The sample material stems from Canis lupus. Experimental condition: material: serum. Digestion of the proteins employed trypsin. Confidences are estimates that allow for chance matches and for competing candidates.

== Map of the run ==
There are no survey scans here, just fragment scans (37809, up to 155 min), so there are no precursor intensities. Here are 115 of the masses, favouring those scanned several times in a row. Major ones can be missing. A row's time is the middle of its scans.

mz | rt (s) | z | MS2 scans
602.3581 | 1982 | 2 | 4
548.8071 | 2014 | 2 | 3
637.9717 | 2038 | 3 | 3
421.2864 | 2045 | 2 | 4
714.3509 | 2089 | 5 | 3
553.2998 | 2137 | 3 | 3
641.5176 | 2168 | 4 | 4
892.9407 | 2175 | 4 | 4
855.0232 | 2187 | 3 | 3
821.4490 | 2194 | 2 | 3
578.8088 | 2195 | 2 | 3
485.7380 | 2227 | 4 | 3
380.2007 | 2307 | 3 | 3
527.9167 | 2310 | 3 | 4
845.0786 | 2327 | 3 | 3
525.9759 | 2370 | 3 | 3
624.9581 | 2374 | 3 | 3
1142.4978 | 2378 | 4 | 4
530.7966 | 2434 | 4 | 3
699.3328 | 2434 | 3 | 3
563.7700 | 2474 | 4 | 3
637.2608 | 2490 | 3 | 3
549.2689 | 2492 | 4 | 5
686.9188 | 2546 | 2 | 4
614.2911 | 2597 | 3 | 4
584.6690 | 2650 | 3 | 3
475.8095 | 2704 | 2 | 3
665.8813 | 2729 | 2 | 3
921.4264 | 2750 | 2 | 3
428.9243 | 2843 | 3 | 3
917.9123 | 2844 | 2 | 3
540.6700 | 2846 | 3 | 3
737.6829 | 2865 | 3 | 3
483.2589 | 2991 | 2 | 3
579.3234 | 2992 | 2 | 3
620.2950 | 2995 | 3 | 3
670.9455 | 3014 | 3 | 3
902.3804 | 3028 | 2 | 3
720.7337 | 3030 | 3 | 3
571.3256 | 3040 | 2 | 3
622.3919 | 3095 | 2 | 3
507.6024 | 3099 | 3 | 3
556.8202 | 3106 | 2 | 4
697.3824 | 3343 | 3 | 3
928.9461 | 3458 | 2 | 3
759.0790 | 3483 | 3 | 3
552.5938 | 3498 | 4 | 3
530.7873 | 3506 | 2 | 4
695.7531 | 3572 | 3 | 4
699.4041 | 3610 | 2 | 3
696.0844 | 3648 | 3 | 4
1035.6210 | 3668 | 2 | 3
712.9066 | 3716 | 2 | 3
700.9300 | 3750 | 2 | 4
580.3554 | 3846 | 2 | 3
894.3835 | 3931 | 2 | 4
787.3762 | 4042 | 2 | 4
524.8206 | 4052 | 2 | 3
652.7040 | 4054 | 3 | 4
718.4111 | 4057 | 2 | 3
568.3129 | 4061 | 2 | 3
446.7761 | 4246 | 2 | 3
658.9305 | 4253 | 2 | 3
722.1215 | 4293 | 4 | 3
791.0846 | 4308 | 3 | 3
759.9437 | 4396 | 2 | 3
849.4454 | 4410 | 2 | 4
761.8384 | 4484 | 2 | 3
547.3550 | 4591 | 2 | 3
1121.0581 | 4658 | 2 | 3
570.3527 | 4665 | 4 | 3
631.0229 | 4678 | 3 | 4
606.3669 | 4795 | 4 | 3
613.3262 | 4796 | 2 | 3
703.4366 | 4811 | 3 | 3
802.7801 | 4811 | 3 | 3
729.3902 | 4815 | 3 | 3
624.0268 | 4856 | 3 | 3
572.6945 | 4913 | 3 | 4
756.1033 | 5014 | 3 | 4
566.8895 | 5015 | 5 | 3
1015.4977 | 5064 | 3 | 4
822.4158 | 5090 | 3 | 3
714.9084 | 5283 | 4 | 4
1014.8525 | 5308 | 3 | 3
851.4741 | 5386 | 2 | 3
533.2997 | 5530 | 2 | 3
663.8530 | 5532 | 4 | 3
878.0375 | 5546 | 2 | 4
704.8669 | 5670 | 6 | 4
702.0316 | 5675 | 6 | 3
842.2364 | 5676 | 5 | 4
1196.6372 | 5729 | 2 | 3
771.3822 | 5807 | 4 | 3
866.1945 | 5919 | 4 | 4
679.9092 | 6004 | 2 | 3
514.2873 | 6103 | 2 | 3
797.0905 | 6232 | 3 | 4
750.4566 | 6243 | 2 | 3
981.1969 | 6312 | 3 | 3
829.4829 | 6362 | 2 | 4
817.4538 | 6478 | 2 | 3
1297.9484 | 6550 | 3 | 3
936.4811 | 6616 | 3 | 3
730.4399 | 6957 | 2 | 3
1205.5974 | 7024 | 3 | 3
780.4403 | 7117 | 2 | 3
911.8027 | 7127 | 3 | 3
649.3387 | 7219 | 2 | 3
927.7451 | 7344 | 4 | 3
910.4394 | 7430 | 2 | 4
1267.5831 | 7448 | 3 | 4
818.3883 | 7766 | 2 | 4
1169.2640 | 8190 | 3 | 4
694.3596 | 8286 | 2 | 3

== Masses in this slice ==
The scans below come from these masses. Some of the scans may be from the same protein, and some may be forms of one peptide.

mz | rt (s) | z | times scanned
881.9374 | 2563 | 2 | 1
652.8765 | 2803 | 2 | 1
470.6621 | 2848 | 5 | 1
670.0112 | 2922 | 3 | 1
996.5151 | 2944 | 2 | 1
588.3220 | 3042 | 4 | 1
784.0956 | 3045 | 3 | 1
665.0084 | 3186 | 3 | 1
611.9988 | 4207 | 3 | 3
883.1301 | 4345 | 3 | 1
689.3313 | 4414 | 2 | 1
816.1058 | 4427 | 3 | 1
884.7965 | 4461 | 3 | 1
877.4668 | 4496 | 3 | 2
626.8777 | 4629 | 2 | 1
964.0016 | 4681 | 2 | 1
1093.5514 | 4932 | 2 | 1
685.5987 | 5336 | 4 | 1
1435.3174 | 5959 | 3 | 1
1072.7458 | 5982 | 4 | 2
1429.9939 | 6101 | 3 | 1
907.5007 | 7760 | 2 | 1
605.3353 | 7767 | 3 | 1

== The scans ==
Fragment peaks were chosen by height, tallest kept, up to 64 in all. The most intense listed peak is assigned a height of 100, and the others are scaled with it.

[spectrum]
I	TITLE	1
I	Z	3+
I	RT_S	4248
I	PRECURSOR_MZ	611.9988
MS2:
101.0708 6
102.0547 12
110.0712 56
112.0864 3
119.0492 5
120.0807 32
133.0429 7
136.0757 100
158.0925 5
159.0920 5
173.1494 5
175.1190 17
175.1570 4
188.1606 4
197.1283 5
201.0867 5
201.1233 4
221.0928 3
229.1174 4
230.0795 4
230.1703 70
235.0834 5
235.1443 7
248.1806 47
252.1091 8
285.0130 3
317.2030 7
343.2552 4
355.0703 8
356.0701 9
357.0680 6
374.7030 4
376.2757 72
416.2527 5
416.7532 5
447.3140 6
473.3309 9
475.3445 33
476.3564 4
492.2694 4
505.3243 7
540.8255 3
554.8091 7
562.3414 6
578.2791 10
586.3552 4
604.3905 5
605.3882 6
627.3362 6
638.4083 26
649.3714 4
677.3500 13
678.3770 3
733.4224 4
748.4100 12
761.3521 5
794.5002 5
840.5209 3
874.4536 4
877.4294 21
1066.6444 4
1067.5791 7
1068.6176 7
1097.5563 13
Candidates:
#1 (+229.16)-SC(+57.02)TVAEYGVYVK(+229.16) (secure, 99%)
Fragment annotation: immonium E 102.0547, immonium C(cam) 133.0429, immonium Y 136.0757, tag ion 230.1703, b1 317.2030, y1 376.2757, y2 475.3445, b3 578.2791, y3 638.4083, b4 677.3500, y5 794.5002, b6 877.4294

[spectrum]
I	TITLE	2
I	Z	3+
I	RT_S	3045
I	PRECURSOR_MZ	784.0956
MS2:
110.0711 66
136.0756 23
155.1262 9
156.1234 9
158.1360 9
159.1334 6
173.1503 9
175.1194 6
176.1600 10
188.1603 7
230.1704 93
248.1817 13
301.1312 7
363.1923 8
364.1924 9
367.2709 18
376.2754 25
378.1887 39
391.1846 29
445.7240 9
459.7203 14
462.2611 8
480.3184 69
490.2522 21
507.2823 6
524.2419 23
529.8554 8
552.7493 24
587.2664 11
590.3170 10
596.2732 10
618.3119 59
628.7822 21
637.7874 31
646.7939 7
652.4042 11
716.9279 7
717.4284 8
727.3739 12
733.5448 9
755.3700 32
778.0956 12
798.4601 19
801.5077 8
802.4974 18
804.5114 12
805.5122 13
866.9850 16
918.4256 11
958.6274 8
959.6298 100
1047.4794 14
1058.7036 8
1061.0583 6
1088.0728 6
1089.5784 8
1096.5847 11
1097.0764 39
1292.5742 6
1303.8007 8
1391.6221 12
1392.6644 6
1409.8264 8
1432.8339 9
Candidates:
#1 (+229.16)-C(+57.02)VQ(+0.98)HYEGSTVPEK(+229.16)K(+229.16) (uncertain, 50%)
#2 another sequence or form (uncertain, 50%)
Fragment annotation: immonium H 110.0711, immonium Y 136.0756, tag ion 230.1704, int HY 301.1312, y2^2 367.2709, y1 376.2754, b4^2 378.1887, b5^2 459.7203, y4^2 480.3184, b6^2 524.2419, y5^2 529.8554, b7^2 552.7493, b8-H2O^2 587.2664, a3 590.3170, b8^2 596.2732, b3 618.3119, b9-H2O^2 637.7874, b9^2 646.7939, y8^2 652.4042, y9^2 716.9279, y9^2+i 717.4284, a4 727.3739, b4 755.3700, parent-H2O^3 778.0956, y10^2 798.4601, y11^2 866.9850, b5 918.4256, y4 959.6298, b6 1047.4794, y5 1058.7036, b9 1292.5742, y8 1303.8007, y9 1432.8339

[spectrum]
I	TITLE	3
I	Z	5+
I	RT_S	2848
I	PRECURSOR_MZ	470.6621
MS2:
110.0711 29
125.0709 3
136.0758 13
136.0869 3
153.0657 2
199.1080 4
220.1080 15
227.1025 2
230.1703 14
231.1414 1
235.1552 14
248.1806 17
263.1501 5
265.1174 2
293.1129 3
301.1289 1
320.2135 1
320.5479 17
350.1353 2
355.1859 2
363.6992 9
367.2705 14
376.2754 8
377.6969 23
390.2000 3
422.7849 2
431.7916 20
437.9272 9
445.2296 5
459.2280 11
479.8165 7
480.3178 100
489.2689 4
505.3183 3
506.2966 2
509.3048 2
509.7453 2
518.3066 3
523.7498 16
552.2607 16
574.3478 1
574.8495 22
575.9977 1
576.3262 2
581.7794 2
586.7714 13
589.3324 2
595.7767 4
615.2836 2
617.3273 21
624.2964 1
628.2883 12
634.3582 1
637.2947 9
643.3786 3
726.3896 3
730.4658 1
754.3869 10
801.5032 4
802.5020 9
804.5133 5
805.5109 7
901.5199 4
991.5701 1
Candidates:
#1 (+229.16)-C(+57.02)VQHYEGSTVPEK(+229.16)K(+229.16) (secure, 99%)
Fragment annotation: immonium H 110.0711, immonium Y 136.0758, int PE-CO 199.1080, int PE 227.1025, tag ion 230.1703, int YE-CO 265.1174, int YE 293.1129, int HY 301.1289, y4^3 320.5479, int YEG 350.1353, y2^2 367.2705, y1 376.2754, b4^2 377.6969, b1 390.2000, y3-H2O^2 422.7849, y3^2 431.7916, b5^2 459.2280, y4^2 480.3178, b2 489.2689, b6^2 523.7498, b7^2 552.2607, b8-H2O^2 586.7714, a3 589.3324, b8^2 595.7767, b3 617.3273, b9-H2O^2 637.2947, a4 726.3896, b4 754.3869

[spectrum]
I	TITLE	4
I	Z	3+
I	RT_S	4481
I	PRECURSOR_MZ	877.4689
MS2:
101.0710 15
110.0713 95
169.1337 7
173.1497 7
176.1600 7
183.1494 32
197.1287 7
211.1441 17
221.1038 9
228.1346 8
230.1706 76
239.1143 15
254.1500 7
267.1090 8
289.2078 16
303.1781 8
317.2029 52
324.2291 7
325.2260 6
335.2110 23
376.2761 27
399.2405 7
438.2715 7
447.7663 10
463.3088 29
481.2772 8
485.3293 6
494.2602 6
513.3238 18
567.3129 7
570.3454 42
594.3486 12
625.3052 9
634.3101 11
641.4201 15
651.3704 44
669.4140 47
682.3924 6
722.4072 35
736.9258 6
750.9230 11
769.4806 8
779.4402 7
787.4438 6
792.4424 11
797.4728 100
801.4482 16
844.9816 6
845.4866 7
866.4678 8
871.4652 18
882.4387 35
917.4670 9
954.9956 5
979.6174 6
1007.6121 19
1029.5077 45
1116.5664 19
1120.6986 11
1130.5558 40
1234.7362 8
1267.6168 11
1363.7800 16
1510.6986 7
Candidates:
#1 (+229.16)-SPVGVQPILNEHTFC(+57.02)AGMSK(+229.16) (secure, 99%)
Fragment annotation: immonium Q 101.0710, immonium H 110.0713, int PV-CO 169.1337, int PI-CO 183.1494, int PV 197.1287, int PI 211.1441, int HT-H2O 221.1038, int VQ 228.1346, tag ion 230.1706, int HT 239.1143, int PVG 254.1500, int EH 267.1090, a1 289.2078, b1 317.2029, int PIL 324.2291, y1 376.2761, int VQPI 438.2715, y2 463.3088, int PVGVQ 481.2772, a3 485.3293, b3 513.3238, int PILNE 567.3129, b4 570.3454, y3 594.3486, y9-H2O^2 625.3052, y9^2 634.3101, a5 641.4201, y4 651.3704, b5 669.4140, y5 722.4072, b12^2 750.9230, a6 769.4806, b13-H2O^2 792.4424, b6 797.4728, b13^2 801.4482, b14-NH3^2 866.4678, parent-H2O^3 871.4652, y6 882.4387, y14^2 917.4670, b15^2 954.9956, a8 979.6174, b8 1007.6121, y7 1029.5077, b9 1120.6986, y8 1130.5558, b10 1234.7362, y9 1267.6168, b11 1363.7800, y11 1510.6986

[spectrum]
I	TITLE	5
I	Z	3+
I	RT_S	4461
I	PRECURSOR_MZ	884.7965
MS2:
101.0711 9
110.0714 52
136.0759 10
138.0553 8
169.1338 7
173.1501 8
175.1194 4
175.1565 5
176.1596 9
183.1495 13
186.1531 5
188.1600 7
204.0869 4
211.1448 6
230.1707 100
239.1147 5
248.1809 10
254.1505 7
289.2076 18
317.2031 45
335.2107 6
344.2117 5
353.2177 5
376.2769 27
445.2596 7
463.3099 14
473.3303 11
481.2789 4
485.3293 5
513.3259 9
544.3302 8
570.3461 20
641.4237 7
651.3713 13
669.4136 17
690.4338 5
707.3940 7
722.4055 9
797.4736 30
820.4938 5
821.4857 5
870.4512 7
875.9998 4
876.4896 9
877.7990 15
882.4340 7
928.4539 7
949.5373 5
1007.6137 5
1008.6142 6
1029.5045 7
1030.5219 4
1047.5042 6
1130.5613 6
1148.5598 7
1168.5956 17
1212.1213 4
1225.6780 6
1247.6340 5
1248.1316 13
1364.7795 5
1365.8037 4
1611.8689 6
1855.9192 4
Against scan 4, the neutral mass is about 21.98 Da heavier. Recurring here: scan 4's b8, y1, y2, y4, y5, y6, y7 and y8. Moved by the same mass, divided by the ion's charge: that scan's y14^2 to 928.4539.
Candidates:
#1 (+229.16)-SPVGVQPILNEHTFC(+57.02)AGMSK(+229.16) plus a sodium ion in place of a proton (+21.982 Da), site not determined (probable, 90%)
Fragment annotation: immonium Q 101.0711, immonium H 110.0714, int PI-CO 183.1495, int PI 211.1448, tag ion 230.1707, int HT 239.1147, int PVG 254.1505, a1 289.2076, b1 317.2031, int PVGV 353.2177, y1 376.2769, y2 463.3099, int PVGVQ 481.2789, a3 485.3293, b3 513.3259, b4 570.3461, a5 641.4237, y4 651.3713, b5 669.4136, y5 722.4055, b6 797.4736, y6 882.4340, y14^2 928.4539, b8 1007.6137, y7 1029.5045, y8 1130.5613, y19^2 1168.5956, y14 1855.9192

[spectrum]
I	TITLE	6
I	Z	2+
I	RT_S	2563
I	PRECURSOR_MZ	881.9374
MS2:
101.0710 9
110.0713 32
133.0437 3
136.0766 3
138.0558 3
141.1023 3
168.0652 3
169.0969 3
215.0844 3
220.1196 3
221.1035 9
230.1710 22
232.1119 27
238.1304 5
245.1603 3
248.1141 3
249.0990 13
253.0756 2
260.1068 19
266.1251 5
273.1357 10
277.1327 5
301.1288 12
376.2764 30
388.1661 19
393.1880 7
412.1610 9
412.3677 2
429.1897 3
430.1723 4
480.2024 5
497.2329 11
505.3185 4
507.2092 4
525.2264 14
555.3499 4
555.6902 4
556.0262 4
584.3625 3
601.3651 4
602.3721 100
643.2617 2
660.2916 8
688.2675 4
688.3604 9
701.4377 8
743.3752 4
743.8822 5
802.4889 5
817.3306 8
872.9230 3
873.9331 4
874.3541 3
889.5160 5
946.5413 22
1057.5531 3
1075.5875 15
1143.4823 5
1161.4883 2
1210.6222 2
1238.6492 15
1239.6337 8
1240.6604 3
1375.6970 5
Candidates:
#1 C(+57.02)VQHYEGSTVPEK(+229.16) (secure, 99%)
Fragment annotation: immonium Q 101.0710, immonium H 110.0713, a1 133.0437, immonium Y 136.0766, tag ion 230.1710, a2 232.1119, int QH-CO 238.1304, b2 260.1068, int QH 266.1251, int HY-CO 273.1357, int HY 301.1288, y1 376.2764, b3 388.1661, int HYE-H2O 412.1610, int QHY 429.1897, int HYE 430.1723, a4 497.2329, y2 505.3185, b4-H2O 507.2092, b4 525.2264, y3-H2O 584.3625, y3 602.3721, y10^2 688.3604, y4 701.4377, y11-H2O^2 743.3752, y11-H2O^2+i 743.8822, y5 802.4889, b6 817.3306, parent-H2O^2 872.9230, b7 874.3541, y6 889.5160, y7 946.5413, y8 1075.5875, b10-H2O 1143.4823, y9 1238.6492, y10 1375.6970

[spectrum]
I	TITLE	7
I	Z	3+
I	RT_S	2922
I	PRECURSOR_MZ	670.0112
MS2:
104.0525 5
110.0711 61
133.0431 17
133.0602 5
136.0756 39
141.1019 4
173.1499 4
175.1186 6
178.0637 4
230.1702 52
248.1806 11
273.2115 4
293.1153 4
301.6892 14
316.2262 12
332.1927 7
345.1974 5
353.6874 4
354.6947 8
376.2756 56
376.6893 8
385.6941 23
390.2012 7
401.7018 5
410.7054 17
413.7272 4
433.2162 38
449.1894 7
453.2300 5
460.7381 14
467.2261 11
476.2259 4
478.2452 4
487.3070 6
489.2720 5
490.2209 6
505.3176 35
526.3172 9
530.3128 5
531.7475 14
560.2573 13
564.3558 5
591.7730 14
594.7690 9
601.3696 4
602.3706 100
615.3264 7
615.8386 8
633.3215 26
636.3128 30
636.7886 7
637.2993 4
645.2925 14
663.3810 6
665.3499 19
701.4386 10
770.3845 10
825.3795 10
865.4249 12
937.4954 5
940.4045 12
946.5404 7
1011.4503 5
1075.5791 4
Candidates: unknown

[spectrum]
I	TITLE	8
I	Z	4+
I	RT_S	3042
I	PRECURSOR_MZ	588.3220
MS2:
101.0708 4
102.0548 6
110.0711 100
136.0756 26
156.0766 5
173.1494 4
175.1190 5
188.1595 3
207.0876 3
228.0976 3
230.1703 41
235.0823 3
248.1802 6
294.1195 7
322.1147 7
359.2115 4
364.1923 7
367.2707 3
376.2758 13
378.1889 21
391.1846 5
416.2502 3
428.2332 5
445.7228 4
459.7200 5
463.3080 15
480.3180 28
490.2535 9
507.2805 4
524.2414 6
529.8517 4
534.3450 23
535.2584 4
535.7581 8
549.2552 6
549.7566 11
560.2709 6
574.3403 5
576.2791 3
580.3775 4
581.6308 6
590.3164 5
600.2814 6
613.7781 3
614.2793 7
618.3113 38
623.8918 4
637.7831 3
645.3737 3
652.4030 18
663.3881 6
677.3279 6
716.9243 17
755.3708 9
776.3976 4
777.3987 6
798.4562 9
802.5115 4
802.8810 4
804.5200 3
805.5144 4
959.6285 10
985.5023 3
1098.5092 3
Relative to scan 3, this peptide measures about 0.98 Da heavier. Recurring here: that scan's y1, y2^2 and y4^2. Shifted by that mass, divided by the ion's charge: scan 3's b3 to 618.3113, b4 to 755.3708, b4^2 to 378.1889, b5^2 to 459.7200, b6^2 to 524.2414.
Candidates:
#1 (+229.16)-C(+57.02)VQ(+0.98)HYEGSTVPEK(+229.16)K(+229.16) (uncertain, 60%)
#2 another sequence or form (uncertain, 40%)
Fragment annotation: immonium E 102.0548, immonium H 110.0711, immonium Y 136.0756, tag ion 230.1703, y2^2 367.2707, y1 376.2758, b4^2 378.1889, b5^2 459.7200, y4^2 480.3180, b6^2 524.2414, y5^2 529.8517, y6^2 580.3775, a3 590.3164, b3 618.3113, y7^2 623.8918, b9-H2O^2 637.7831, y8^2 652.4030, y9^2 716.9243, b4 755.3708, y10^2 798.4562, y4 959.6285

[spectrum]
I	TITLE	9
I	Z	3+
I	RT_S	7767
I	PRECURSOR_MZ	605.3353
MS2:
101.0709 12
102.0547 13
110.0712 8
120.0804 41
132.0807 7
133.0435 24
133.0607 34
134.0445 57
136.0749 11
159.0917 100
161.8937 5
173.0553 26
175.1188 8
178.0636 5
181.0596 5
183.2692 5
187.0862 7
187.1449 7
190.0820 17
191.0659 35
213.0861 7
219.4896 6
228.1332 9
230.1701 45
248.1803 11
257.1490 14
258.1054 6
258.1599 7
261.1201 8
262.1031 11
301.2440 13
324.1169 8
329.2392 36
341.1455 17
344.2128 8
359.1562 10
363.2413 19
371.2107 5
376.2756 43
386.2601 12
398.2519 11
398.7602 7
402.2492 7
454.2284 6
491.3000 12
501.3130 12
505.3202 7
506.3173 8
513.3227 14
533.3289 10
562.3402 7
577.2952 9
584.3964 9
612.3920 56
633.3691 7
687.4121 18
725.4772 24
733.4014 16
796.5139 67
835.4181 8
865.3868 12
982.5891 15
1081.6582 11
Candidates:
#1 (+229.16)-VPSVLAWVQETIAGN(+0.98) (favoured, 70%)
#2 (+229.16)-VPSVLAWVQ(+0.98)ETIAGN (outside chance, 15%)
The site of the modification is ambiguous.
Fragment annotation under the best match: immonium Q 101.0709, immonium E 102.0547, y1 134.0445, immonium W 159.0917, y2-H2O 173.0553, y2 191.0659, int VQ 228.1332, tag ion 230.1701, y3 262.1031, a1 301.2440, b1 329.2392, int QET-H2O 341.1455, int QET 359.1562, b3 513.3227, a4 584.3964, b4 612.3920, b5 725.4772, b6 796.5139, b7 982.5891, b8 1081.6582

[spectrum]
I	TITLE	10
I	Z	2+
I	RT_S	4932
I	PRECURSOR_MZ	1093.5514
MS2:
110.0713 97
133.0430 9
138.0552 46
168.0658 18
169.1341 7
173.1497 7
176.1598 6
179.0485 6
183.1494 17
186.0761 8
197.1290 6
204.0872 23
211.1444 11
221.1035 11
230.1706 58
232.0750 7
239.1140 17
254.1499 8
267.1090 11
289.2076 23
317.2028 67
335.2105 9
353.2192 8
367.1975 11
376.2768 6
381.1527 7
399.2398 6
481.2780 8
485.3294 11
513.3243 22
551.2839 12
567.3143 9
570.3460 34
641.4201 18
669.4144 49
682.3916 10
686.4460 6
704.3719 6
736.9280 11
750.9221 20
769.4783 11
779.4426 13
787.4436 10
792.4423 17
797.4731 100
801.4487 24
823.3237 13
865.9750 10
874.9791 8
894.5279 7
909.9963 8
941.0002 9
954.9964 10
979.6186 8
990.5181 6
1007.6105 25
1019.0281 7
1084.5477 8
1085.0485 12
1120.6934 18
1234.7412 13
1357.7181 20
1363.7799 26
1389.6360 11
Relative to scan 4, this peptide measures about 444.30 Da lighter. The peaks in common include scan 4's b6, b8, b9, b10, b11, b12^2, b13^2 and b15^2. Shifted by that mass: that scan's y9 to 823.3237 (y7 here).
Candidates:
#1 (+229.16)-SPVGVQPILNEHTFC(+57.02)AGM (secure, 99%)
Fragment annotation: immonium H 110.0713, immonium C(cam) 133.0430, int PV-CO 169.1341, int PI-CO 183.1494, int PV 197.1290, int PI 211.1444, int HT-H2O 221.1035, tag ion 230.1706, int C(+57.02)A 232.0750, int HT 239.1140, int PVG 254.1499, int EH 267.1090, a1 289.2076, b1 317.2028, int PVGV 353.2192, int NEH 381.1527, int PVGVQ 481.2780, a3 485.3294, b3 513.3243, int PILNE 567.3143, b4 570.3460, a5 641.4201, b5 669.4144, int PILNEH 704.3719, b12^2 750.9221, a6 769.4783, b13-H2O^2 792.4423, b6 797.4731, b13^2 801.4487, y7 823.3237, b14-H2O^2 865.9750, b14^2 874.9791, b7 894.5279, b15^2 954.9964, a8 979.6186, b16^2 990.5181, b8 1007.6105, b17^2 1019.0281, parent-H2O^2 1084.5477, parent-NH3^2 1085.0485, b9 1120.6934, b10 1234.7412, b11 1363.7799, y12 1389.6360

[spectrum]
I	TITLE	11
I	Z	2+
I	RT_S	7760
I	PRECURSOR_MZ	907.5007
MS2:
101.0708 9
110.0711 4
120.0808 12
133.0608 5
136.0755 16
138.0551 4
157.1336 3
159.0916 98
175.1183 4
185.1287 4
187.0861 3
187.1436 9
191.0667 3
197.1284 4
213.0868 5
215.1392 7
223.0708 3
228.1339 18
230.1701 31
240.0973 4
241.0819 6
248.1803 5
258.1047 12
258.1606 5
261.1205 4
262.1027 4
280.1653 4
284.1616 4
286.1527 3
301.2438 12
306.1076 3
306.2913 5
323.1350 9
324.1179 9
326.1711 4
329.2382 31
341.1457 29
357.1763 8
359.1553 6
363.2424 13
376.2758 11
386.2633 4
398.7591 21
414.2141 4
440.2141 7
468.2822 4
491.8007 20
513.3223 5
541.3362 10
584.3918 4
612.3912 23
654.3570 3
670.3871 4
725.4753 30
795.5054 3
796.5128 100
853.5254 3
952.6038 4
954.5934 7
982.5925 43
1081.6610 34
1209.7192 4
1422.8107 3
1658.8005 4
Candidates:
#1 (+229.16)-VPSVLAWVQETIAGN(+0.98) (probable, 90%)
Fragment annotation: immonium Q 101.0708, int LA-CO 157.1336, immonium W 159.0916, int LA 185.1287, int TI-CO 187.1436, y2 191.0667, int TI-H2O 197.1284, int TI 215.1392, int VQ 228.1339, tag ion 230.1701, int WV-CO 258.1606, y3 262.1027, int PSV 284.1616, int WV 286.1527, a1 301.2438, b1 329.2382, int QET-H2O 341.1457, y4-H2O 357.1763, int QET 359.1553, int WVQ 414.2141, int PSVLA 468.2822, b3 513.3223, b4 612.3912, int PSVLAW 654.3570, b5 725.4753, b6 796.5128, a7 954.5934, b7 982.5925, b8 1081.6610, b9 1209.7192

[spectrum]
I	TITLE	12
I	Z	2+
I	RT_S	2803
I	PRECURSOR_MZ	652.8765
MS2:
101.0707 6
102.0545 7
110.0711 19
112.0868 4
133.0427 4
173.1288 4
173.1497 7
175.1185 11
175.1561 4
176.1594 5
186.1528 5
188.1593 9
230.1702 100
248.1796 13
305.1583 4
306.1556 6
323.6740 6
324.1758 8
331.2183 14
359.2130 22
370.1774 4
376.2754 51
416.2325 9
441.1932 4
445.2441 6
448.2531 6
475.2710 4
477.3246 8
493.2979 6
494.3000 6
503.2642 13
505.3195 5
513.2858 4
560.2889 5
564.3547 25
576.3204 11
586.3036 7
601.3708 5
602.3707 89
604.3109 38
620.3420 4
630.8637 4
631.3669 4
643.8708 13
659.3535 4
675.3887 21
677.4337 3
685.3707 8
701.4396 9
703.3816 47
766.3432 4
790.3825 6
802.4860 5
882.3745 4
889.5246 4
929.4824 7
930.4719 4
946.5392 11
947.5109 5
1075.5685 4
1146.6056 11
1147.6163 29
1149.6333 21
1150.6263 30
Against scan 6, the neutral mass is about 458.12 Da lighter. Recurring here: that scan's y1, y2, y3, y4, y5, y6 and y7. Moved by the same mass: that scan's b6 to 359.2130 (b1 here), b7 to 416.2325 (b2 here).
Candidates:
#1 (+229.16)-EGSTVPEK(+229.16) (secure, 99%)
Fragment annotation: immonium E 102.0545, tag ion 230.1702, a1 331.2183, b1 359.2130, y1 376.2754, b2 416.2325, a3 475.2710, b3 503.2642, y2 505.3195, a4 576.3204, b4-H2O 586.3036, y3 602.3707, b4 604.3109, parent-H2O^2 643.8708, a5 675.3887, b5-H2O 685.3707, y4 701.4396, b5 703.3816, y5 802.4860, y6 889.5246, b7 929.4824, y7 946.5392

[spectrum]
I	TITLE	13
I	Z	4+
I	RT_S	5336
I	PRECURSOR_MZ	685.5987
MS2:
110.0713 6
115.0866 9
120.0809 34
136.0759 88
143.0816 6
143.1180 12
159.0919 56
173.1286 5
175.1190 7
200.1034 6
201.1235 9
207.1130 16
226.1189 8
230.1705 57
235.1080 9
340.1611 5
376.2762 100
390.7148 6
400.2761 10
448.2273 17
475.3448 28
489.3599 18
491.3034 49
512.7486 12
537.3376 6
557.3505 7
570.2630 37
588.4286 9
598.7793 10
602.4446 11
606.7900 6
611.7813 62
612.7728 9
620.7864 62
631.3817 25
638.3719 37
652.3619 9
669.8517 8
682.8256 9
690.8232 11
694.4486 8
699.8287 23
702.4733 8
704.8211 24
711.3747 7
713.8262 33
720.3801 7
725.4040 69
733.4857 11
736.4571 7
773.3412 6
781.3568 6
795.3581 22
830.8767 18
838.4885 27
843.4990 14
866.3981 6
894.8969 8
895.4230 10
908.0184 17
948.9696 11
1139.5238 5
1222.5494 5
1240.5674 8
Candidates:
#1 (+229.16)-AVHDQDEDTWYAAGILSFDK(+229.16) (secure, 99%)
Fragment annotation: immonium H 110.0713, int AA-CO 115.0866, immonium F 120.0809, immonium Y 136.0759, int AA 143.0816, immonium W 159.0919, int LS-CO 173.1286, int AAG 200.1034, int LS 201.1235, int YA-CO 207.1130, tag ion 230.1705, int YA 235.1080, y1 376.2762, b5^2 390.7148, b2 400.2761, b6^2 448.2273, y2 491.3034, b7^2 512.7486, b3 537.3376, b8^2 570.2630, b9-H2O^2 611.7813, b9^2 620.7864, y3 638.3719, b4 652.3619, b10-H2O^2 704.8211, b10^2 713.8262, y4 725.4040, b11^2 795.3581, b12^2 830.8767, y5 838.4885, b13^2 866.3981, b8 1139.5238, b9-H2O 1222.5494, b9 1240.5674

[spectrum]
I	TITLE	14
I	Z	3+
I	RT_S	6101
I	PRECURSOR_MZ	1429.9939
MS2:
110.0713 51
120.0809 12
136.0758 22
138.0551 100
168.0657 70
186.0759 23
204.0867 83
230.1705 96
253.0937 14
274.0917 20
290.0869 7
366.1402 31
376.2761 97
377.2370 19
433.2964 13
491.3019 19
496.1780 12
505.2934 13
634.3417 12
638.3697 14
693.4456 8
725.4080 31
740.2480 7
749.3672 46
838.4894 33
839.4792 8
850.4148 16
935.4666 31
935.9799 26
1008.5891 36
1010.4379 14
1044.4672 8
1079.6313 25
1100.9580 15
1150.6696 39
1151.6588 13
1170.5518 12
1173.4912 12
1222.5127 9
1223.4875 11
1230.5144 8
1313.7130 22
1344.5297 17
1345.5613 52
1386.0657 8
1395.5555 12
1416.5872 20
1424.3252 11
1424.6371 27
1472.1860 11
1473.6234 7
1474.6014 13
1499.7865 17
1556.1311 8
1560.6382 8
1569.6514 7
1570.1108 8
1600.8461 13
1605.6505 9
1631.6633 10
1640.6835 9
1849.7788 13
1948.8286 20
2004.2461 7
Relative to scan 13, the neutral mass is about 1548.59 Da heavier. Recurring here: that scan's y1, y2, y3, y4 and y5. Shifted by that mass, divided by the ion's charge: that scan's b2 to 1948.8286 (b16 here), b6^2 to 1222.5127 (b20^2 here), b11^2 to 1569.6514 (b25^2 here), b13^2 to 1640.6835 (b27^2 here).
Candidates:
#1 (+229.16)-FQEDTC(+57.02)YGDAGSAFAVHDQDEDTWYAAGILSFDK(+229.16) (secure, 99%)
Fragment annotation: immonium H 110.0713, immonium F 120.0809, immonium Y 136.0758, tag ion 230.1705, int HD 253.0937, y1 376.2761, b1 377.2370, y2 491.3019, int HDQD 496.1780, b2 505.2934, b3 634.3417, y3 638.3697, y4 725.4080, b4 749.3672, y5 838.4894, b5 850.4148, y7 1008.5891, b6 1010.4379, y8 1079.6313, b18^2 1100.9580, y9 1150.6696, y18^2 1170.5518, b7 1173.4912, b20^2 1222.5127, b8 1230.5144, y10 1313.7130, b22^2 1344.5297, b9 1345.5613, b23-H2O^2 1386.0657, b10 1416.5872, parent-NH3^3 1424.3252, y25^2 1472.1860, b11 1473.6234, y11 1499.7865, b12 1560.6382, b25^2 1569.6514, y12 1600.8461, b13 1631.6633, b27^2 1640.6835, b15 1849.7788, b16 1948.8286

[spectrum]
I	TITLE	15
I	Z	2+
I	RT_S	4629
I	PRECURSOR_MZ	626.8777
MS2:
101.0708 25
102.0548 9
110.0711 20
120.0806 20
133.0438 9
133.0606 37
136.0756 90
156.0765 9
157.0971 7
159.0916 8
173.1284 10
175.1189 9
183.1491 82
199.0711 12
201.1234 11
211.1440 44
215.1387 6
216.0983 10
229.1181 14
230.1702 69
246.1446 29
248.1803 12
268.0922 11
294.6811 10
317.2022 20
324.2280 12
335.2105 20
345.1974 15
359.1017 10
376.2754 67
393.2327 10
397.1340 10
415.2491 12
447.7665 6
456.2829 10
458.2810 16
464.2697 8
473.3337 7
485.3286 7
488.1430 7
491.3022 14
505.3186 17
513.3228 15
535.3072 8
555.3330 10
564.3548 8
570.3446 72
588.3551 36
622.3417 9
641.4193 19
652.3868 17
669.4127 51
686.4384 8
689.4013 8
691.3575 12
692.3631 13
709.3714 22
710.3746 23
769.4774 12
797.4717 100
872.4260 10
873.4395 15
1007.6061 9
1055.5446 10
Compared with scan 10, this peptide measures about 933.35 Da lighter. Recurring here: that scan's b1, b3, b4, b5, b6 and b8. Moved by the same mass: that scan's y12 to 456.2829 (y4 here).
Candidates:
#1 (+229.16)-SPVGVQPILN (secure, 99%)
Fragment annotation: immonium Q 101.0708, y1 133.0606, y2-NH3 229.1181, tag ion 230.1702, y2 246.1446, b1 317.2022, int PIL 324.2280, y4 456.2829, a3 485.3286, b3 513.3228, b4 570.3446, a5 641.4193, b5 669.4127, a6 769.4774, b6 797.4717, b8 1007.6061

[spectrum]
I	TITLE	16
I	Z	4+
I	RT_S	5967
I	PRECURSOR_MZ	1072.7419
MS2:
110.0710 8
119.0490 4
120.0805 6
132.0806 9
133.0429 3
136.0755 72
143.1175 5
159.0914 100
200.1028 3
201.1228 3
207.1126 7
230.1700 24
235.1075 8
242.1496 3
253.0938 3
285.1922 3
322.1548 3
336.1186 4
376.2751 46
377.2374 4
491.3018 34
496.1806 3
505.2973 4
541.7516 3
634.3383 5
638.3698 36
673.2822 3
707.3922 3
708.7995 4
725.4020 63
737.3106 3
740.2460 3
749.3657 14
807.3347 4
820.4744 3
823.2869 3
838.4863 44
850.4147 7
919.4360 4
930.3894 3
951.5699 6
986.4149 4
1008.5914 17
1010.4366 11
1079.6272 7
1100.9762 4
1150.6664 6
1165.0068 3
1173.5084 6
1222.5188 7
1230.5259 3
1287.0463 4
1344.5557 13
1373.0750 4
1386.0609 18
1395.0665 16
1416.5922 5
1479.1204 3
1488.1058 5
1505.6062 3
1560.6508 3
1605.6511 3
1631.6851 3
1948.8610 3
The same neutral mass as scan 14, in a different charge state, but 2 min earlier. The peaks in common include scan 14's y1, y2, y3, y4, y5, y7, y8 and y9.
Candidates:
#1 (+229.16)-FQEDTC(+57.02)YGDAGSAFAVHDQDEDTWYAAGILSFDK(+229.16) (secure, 99%)
Fragment annotation: immonium H 110.0710, immonium F 120.0805, immonium C(cam) 133.0429, immonium Y 136.0755, immonium W 159.0914, int AAG 200.1028, int LS 201.1228, int YA-CO 207.1126, tag ion 230.1700, int YA 235.1075, int AGI 242.1496, int HD 253.0938, int YGD 336.1186, y1 376.2751, b1 377.2374, y2 491.3018, int HDQD 496.1806, b2 505.2973, b3 634.3383, y3 638.3698, y4-H2O 707.3922, y4 725.4020, b4 749.3657, y5-H2O 820.4744, y5 838.4863, b5 850.4147, y6 951.5699, y7 1008.5914, b6 1010.4366, y8 1079.6272, b18^2 1100.9762, y9 1150.6664, b19^2 1165.0068, b7 1173.5084, b20^2 1222.5188, b8 1230.5259, b21^2 1287.0463, b22^2 1344.5557, b23-H2O^2 1386.0609, b23^2 1395.0665, b10 1416.5922, b24-H2O^2 1479.1204, b24^2 1488.1058, b12 1560.6508, b13 1631.6851, b16 1948.8610

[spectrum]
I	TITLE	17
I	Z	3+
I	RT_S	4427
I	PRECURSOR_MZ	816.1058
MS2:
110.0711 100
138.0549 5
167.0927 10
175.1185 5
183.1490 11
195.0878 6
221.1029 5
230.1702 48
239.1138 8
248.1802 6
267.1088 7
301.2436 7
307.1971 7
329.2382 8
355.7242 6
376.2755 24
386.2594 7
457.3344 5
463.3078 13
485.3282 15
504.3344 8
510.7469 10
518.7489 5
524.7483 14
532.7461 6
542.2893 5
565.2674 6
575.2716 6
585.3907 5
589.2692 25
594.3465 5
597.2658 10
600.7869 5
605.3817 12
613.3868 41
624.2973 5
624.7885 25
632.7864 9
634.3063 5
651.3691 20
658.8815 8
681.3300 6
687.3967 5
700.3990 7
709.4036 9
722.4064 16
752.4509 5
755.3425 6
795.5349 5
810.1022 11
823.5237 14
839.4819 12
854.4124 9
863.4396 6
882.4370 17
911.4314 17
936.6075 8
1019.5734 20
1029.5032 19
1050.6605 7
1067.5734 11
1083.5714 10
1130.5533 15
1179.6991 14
Relative to scan 4, this peptide measures about 184.09 Da lighter. Shared peaks include scan 4's y2, y3, y4, y5, y6, y7, y8 and y9^2. Shifted by that mass: that scan's b3 to 329.2382 (b1 here), b4 to 386.2594 (b2 here), b5 to 485.3282 (b3 here), b6 to 613.3868 (b4 here), b8 to 823.5237 (b6 here).
Candidates:
#1 (+229.16)-VGVQPILNEHTFC(+57.02)AGMSK(+229.16) (secure, 99%)
Fragment annotation: immonium H 110.0711, int HT-H2O 221.1029, tag ion 230.1702, int HT 239.1138, int EH 267.1088, a1 301.2436, b1 329.2382, y1 376.2755, b2 386.2594, a3 457.3344, y2 463.3078, b3 485.3282, a4 585.3907, y3 594.3465, b4 613.3868, y9^2 634.3063, y4 651.3691, b10^2 658.8815, b11-H2O^2 700.3990, b11^2 709.4036, y5 722.4064, parent-H2O^3 810.1022, b6 823.5237, y6 882.4370, b7 936.6075, y7 1029.5032, y8 1130.5533, b9 1179.6991

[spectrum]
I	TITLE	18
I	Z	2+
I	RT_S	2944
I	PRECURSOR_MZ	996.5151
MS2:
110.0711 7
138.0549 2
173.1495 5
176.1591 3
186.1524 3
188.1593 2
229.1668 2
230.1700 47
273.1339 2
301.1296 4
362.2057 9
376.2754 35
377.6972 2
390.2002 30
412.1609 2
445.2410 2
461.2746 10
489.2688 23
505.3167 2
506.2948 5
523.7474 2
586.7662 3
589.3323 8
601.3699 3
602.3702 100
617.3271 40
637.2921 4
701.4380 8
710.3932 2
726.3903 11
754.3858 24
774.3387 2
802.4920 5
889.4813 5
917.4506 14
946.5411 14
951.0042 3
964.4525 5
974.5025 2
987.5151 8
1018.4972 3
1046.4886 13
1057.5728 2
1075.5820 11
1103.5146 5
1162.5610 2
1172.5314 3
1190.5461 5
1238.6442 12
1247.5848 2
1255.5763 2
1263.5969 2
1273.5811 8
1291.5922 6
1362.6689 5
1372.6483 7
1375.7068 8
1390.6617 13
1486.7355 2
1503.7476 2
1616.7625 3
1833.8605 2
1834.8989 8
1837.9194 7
Relative to scan 6, this peptide measures about 229.16 Da heavier. Recurring here: scan 6's y2, y3, y4, y5, y7, y8, y9 and y10. Moved by the same mass: that scan's b2 to 489.2688, b3 to 617.3271, b4 to 754.3858, b6 to 1046.4886, b7 to 1103.5146.
Candidates:
#1 (+229.16)-C(+57.02)VQHYEGSTVPEK(+229.16) (secure, 99%)
Fragment annotation: immonium H 110.0711, tag ion 230.1700, int HY-CO 273.1339, int HY 301.1296, a1 362.2057, y1 376.2754, b1 390.2002, a2 461.2746, b2 489.2688, y2 505.3167, b6^2 523.7474, b8-H2O^2 586.7662, a3 589.3323, y3 602.3702, b3 617.3271, b9-H2O^2 637.2921, y4 701.4380, a4 726.3903, b4 754.3858, y5 802.4920, b5 917.4506, y7 946.5411, parent-H2O^2 987.5151, a6 1018.4972, b6 1046.4886, y8-H2O 1057.5728, y8 1075.5820, b7 1103.5146, b8-H2O 1172.5314, b8 1190.5461, y9 1238.6442, a9 1263.5969, b9-H2O 1273.5811, b9 1291.5922, a10 1362.6689, b10-H2O 1372.6483, y10 1375.7068, b10 1390.6617, y11-NH3 1486.7355, b12 1616.7625

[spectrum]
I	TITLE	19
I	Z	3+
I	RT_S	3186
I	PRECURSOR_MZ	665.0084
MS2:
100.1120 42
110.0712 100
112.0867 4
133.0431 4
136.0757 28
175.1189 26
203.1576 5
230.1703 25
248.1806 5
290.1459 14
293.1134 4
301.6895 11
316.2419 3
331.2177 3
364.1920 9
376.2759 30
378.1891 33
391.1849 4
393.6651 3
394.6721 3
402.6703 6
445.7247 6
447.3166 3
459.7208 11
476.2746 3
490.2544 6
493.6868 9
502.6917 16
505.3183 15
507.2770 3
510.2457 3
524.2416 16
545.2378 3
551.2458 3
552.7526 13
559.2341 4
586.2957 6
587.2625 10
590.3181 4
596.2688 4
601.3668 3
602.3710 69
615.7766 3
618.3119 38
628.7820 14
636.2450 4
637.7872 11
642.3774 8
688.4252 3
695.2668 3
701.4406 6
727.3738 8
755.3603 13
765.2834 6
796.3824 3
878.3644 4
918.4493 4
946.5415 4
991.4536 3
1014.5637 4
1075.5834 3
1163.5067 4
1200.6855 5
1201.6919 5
Compared with scan 18, this peptide measures about 0.99 Da heavier. Shared peaks include scan 18's y1, y2, y3, y4, y7 and y8. Shifted by that mass, divided by the ion's charge: scan 18's b3 to 618.3119, b6^2 to 524.2416.
Candidates:
#1 (+229.16)-C(+57.02)VQ(+0.98)HYEGSTVPEK(+229.16) (uncertain, 55%)
#2 another sequence or form (uncertain, 45%)
Fragment annotation: immonium H 110.0712, immonium C(cam) 133.0431, immonium Y 136.0757, tag ion 230.1703, int YE 293.1134, y3^2 301.6895, y1 376.2759, b4^2 378.1891, b5^2 459.7208, y2 505.3183, b6^2 524.2416, b7^2 552.7526, b8-H2O^2 587.2625, a3 590.3181, b8^2 596.2688, y3 602.3710, b3 618.3119, b9-H2O^2 637.7872, y4 701.4406, y7 946.5415, y8 1075.5834

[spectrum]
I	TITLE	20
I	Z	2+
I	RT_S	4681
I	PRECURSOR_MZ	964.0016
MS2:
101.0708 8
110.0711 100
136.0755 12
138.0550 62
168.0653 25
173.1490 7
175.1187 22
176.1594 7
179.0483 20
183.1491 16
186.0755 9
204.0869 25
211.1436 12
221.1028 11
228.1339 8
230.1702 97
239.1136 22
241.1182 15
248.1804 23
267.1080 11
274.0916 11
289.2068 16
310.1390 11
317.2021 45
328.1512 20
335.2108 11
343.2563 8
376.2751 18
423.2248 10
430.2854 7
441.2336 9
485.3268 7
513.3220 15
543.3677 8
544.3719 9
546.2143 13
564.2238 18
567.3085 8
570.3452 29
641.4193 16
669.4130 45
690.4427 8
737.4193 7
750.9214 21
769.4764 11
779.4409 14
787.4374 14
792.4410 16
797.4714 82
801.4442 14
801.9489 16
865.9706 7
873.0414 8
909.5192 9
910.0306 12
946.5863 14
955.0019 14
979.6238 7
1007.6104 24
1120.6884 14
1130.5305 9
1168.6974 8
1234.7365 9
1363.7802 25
Compared with scan 10, the neutral mass is about 259.10 Da lighter. The peaks in common include that scan's b5, b6, b8, b9, b10, b11, b12^2 and b13^2. Moved by the same mass: scan 10's y7 to 564.2238 (y4 here), y12 to 1130.5305 (y9 here).
Candidates:
#1 (+229.16)-SPVGVQPILNEHTFC(+57.02) (secure, 99%)
Fragment annotation: immonium Q 101.0708, immonium H 110.0711, y1 179.0483, int PI-CO 183.1491, int PI 211.1436, int HT-H2O 221.1028, int VQ 228.1339, tag ion 230.1702, int HT 239.1136, int EH 267.1080, a1 289.2068, b1 317.2021, a3 485.3268, b3 513.3220, y4-H2O 546.2143, y4 564.2238, b4 570.3452, a5 641.4193, b5 669.4130, b12^2 750.9214, a6 769.4764, b13-H2O^2 792.4410, b6 797.4714, b13^2 801.4442, b13^2+i 801.9489, b14-H2O^2 865.9706, parent-H2O^2 955.0019, b8 1007.6104, b9 1120.6884, y9 1130.5305, b10 1234.7365, b11 1363.7802

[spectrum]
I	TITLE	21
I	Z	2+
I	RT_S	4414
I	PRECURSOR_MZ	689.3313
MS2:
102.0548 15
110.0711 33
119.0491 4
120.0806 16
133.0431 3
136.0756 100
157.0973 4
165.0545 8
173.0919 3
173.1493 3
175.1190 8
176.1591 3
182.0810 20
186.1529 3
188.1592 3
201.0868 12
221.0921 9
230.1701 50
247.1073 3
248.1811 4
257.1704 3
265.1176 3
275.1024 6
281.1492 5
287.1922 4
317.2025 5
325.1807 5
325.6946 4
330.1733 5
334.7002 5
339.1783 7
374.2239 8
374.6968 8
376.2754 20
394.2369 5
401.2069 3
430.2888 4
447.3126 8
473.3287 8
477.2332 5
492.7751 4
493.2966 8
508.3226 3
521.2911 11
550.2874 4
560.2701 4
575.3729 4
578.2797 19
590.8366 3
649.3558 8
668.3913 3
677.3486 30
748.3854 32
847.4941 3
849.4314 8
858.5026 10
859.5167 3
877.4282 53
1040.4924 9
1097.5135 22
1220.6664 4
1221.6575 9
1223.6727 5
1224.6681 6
Relative to scan 1, this peptide measures about 456.33 Da lighter. Recurring here: scan 1's b1, b3, b4 and b6. Shifted by that mass: scan 1's y3 to 182.0810 (y1 here).
Candidates:
#1 (+229.16)-SC(+57.02)TVAEYGVY (secure, 99%)
Fragment annotation: immonium E 102.0548, immonium C(cam) 133.0431, immonium Y 136.0756, int GV 157.0973, int AE-CO 173.0919, y1 182.0810, int AE 201.0868, int YG 221.0921, tag ion 230.1701, y2 281.1492, b1 317.2025, b2 477.2332, a3 550.2874, b3-H2O 560.2701, b3 578.2797, a4 649.3558, b4 677.3486, b5 748.3854, a6 849.4314, b6 877.4282, b7 1040.4924, b8 1097.5135

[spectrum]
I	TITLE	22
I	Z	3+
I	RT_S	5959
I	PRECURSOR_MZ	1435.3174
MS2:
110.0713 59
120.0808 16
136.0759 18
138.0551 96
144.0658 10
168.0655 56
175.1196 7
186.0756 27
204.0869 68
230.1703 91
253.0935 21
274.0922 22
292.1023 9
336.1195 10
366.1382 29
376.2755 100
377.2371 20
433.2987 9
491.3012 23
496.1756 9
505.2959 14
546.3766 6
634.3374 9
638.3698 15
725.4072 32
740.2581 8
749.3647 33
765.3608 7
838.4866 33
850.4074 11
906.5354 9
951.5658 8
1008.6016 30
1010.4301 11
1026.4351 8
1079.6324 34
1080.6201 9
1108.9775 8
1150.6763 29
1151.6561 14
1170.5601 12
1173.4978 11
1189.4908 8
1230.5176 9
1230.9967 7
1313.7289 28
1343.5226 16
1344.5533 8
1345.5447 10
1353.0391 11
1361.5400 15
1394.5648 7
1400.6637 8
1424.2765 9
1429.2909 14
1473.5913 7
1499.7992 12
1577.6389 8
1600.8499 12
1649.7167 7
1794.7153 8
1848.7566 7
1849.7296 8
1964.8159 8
Candidates: unidentified

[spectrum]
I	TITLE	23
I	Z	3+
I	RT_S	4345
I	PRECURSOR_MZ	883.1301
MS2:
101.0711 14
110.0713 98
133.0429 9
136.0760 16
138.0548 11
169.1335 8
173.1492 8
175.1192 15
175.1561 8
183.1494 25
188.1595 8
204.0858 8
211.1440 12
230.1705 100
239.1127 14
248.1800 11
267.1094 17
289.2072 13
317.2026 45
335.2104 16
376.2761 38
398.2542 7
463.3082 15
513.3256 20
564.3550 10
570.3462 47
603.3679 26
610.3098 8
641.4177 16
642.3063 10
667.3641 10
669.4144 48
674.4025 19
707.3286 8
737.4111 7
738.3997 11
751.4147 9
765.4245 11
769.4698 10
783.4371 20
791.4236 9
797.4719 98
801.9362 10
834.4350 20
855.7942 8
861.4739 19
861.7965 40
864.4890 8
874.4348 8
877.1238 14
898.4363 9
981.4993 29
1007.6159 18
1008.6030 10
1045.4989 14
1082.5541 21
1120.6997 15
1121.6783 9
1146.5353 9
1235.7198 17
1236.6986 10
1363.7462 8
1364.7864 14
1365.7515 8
Compared with scan 4, the neutral mass is about 16.98 Da heavier. Shared peaks include scan 4's b3, b4, b5, b6, b8, b9, y1 and y2.
Candidates:
#1 (+229.16)-SPVGVQPILN(+0.98)EHTFC(+57.02)AGM(+15.99)SK(+229.16) (probable, 95%)
Fragment annotation: immonium Q 101.0711, immonium H 110.0713, immonium C(cam) 133.0429, int PI-CO 183.1494, int PI 211.1440, tag ion 230.1705, int HT 239.1127, int EH 267.1094, a1 289.2072, b1 317.2026, y1 376.2761, y2 463.3082, b3 513.3256, b4 570.3462, y4-CH4SO 603.3679, y9-CH4SO^2 610.3098, a5 641.4177, y9^2 642.3063, y4 667.3641, b5 669.4144, y5-CH4SO 674.4025, y5 738.3997, b12^2 751.4147, b6 797.4719, b13^2 801.9362, y6-CH4SO 834.4350, parent-CH4SO^3 861.7965, parent-H2O^3 877.1238, y6 898.4363, y7-CH4SO 981.4993, b8 1007.6159, y7 1045.4989, y8-CH4SO 1082.5541, b9 1120.6997, y8 1146.5353, b10 1235.7198, b11 1364.7864

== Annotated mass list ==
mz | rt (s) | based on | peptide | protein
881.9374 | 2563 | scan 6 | C(+57.02)VQHYEGSTVPEK(+229.16) | HP
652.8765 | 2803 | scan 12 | (+229.16)-EGSTVPEK(+229.16) | HP
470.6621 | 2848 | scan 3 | (+229.16)-C(+57.02)VQHYEGSTVPEK(+229.16)K(+229.16) | HP
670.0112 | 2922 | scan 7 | unknown | -
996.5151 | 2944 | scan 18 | (+229.16)-C(+57.02)VQHYEGSTVPEK(+229.16) | HP
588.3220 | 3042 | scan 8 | (+229.16)-C(+57.02)VQ(+0.98)HYEGSTVPEK(+229.16)K(+229.16) (uncertain) | HP, if the peptide is right
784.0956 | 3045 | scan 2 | (+229.16)-C(+57.02)VQ(+0.98)HYEGSTVPEK(+229.16)K(+229.16) (uncertain) | HP, if the peptide is right
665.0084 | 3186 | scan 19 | (+229.16)-C(+57.02)VQ(+0.98)HYEGSTVPEK(+229.16) (uncertain) | HP, if the peptide is right
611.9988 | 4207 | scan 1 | (+229.16)-SC(+57.02)TVAEYGVYVK(+229.16) | HP
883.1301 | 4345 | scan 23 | (+229.16)-SPVGVQPILN(+0.98)EHTFC(+57.02)AGM(+15.99)SK(+229.16) | HP
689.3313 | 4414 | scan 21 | (+229.16)-SC(+57.02)TVAEYGVY | HP
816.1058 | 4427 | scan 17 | (+229.16)-VGVQPILNEHTFC(+57.02)AGMSK(+229.16) | HP
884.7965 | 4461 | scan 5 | (+229.16)-SPVGVQPILNEHTFC(+57.02)AGMSK(+229.16) and a sodium ion in place of a proton (+21.982 Da), position not fixed by the fragments | HP
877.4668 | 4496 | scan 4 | (+229.16)-SPVGVQPILNEHTFC(+57.02)AGMSK(+229.16) | HP
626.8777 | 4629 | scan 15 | (+229.16)-SPVGVQPILN | HP
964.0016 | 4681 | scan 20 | (+229.16)-SPVGVQPILNEHTFC(+57.02) | HP
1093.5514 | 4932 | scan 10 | (+229.16)-SPVGVQPILNEHTFC(+57.02)AGM | HP
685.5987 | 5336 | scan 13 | (+229.16)-AVHDQDEDTWYAAGILSFDK(+229.16) | HP
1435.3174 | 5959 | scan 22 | unknown | -
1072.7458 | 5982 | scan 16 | (+229.16)-FQEDTC(+57.02)YGDAGSAFAVHDQDEDTWYAAGILSFDK(+229.16) | HP
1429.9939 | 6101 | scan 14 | (+229.16)-FQEDTC(+57.02)YGDAGSAFAVHDQDEDTWYAAGILSFDK(+229.16) | HP
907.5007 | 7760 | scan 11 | (+229.16)-VPSVLAWVQETIAGN(+0.98) | HP
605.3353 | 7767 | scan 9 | (+229.16)-VPSVLAWVQETIAGN(+0.98) (site uncertain) | HP

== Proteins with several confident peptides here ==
- Scans 1, 3, 4, 5, 6, 9, 10, 11, 12, 13, 14, 15, 16, 17, 18, 20, 21 and 23: 13 peptides of Haptoglobin (HP, P19006). These scans cover residues 232-245 and 249-329 of its 329 residues. Scans 2, 8 and 19 may belong here too.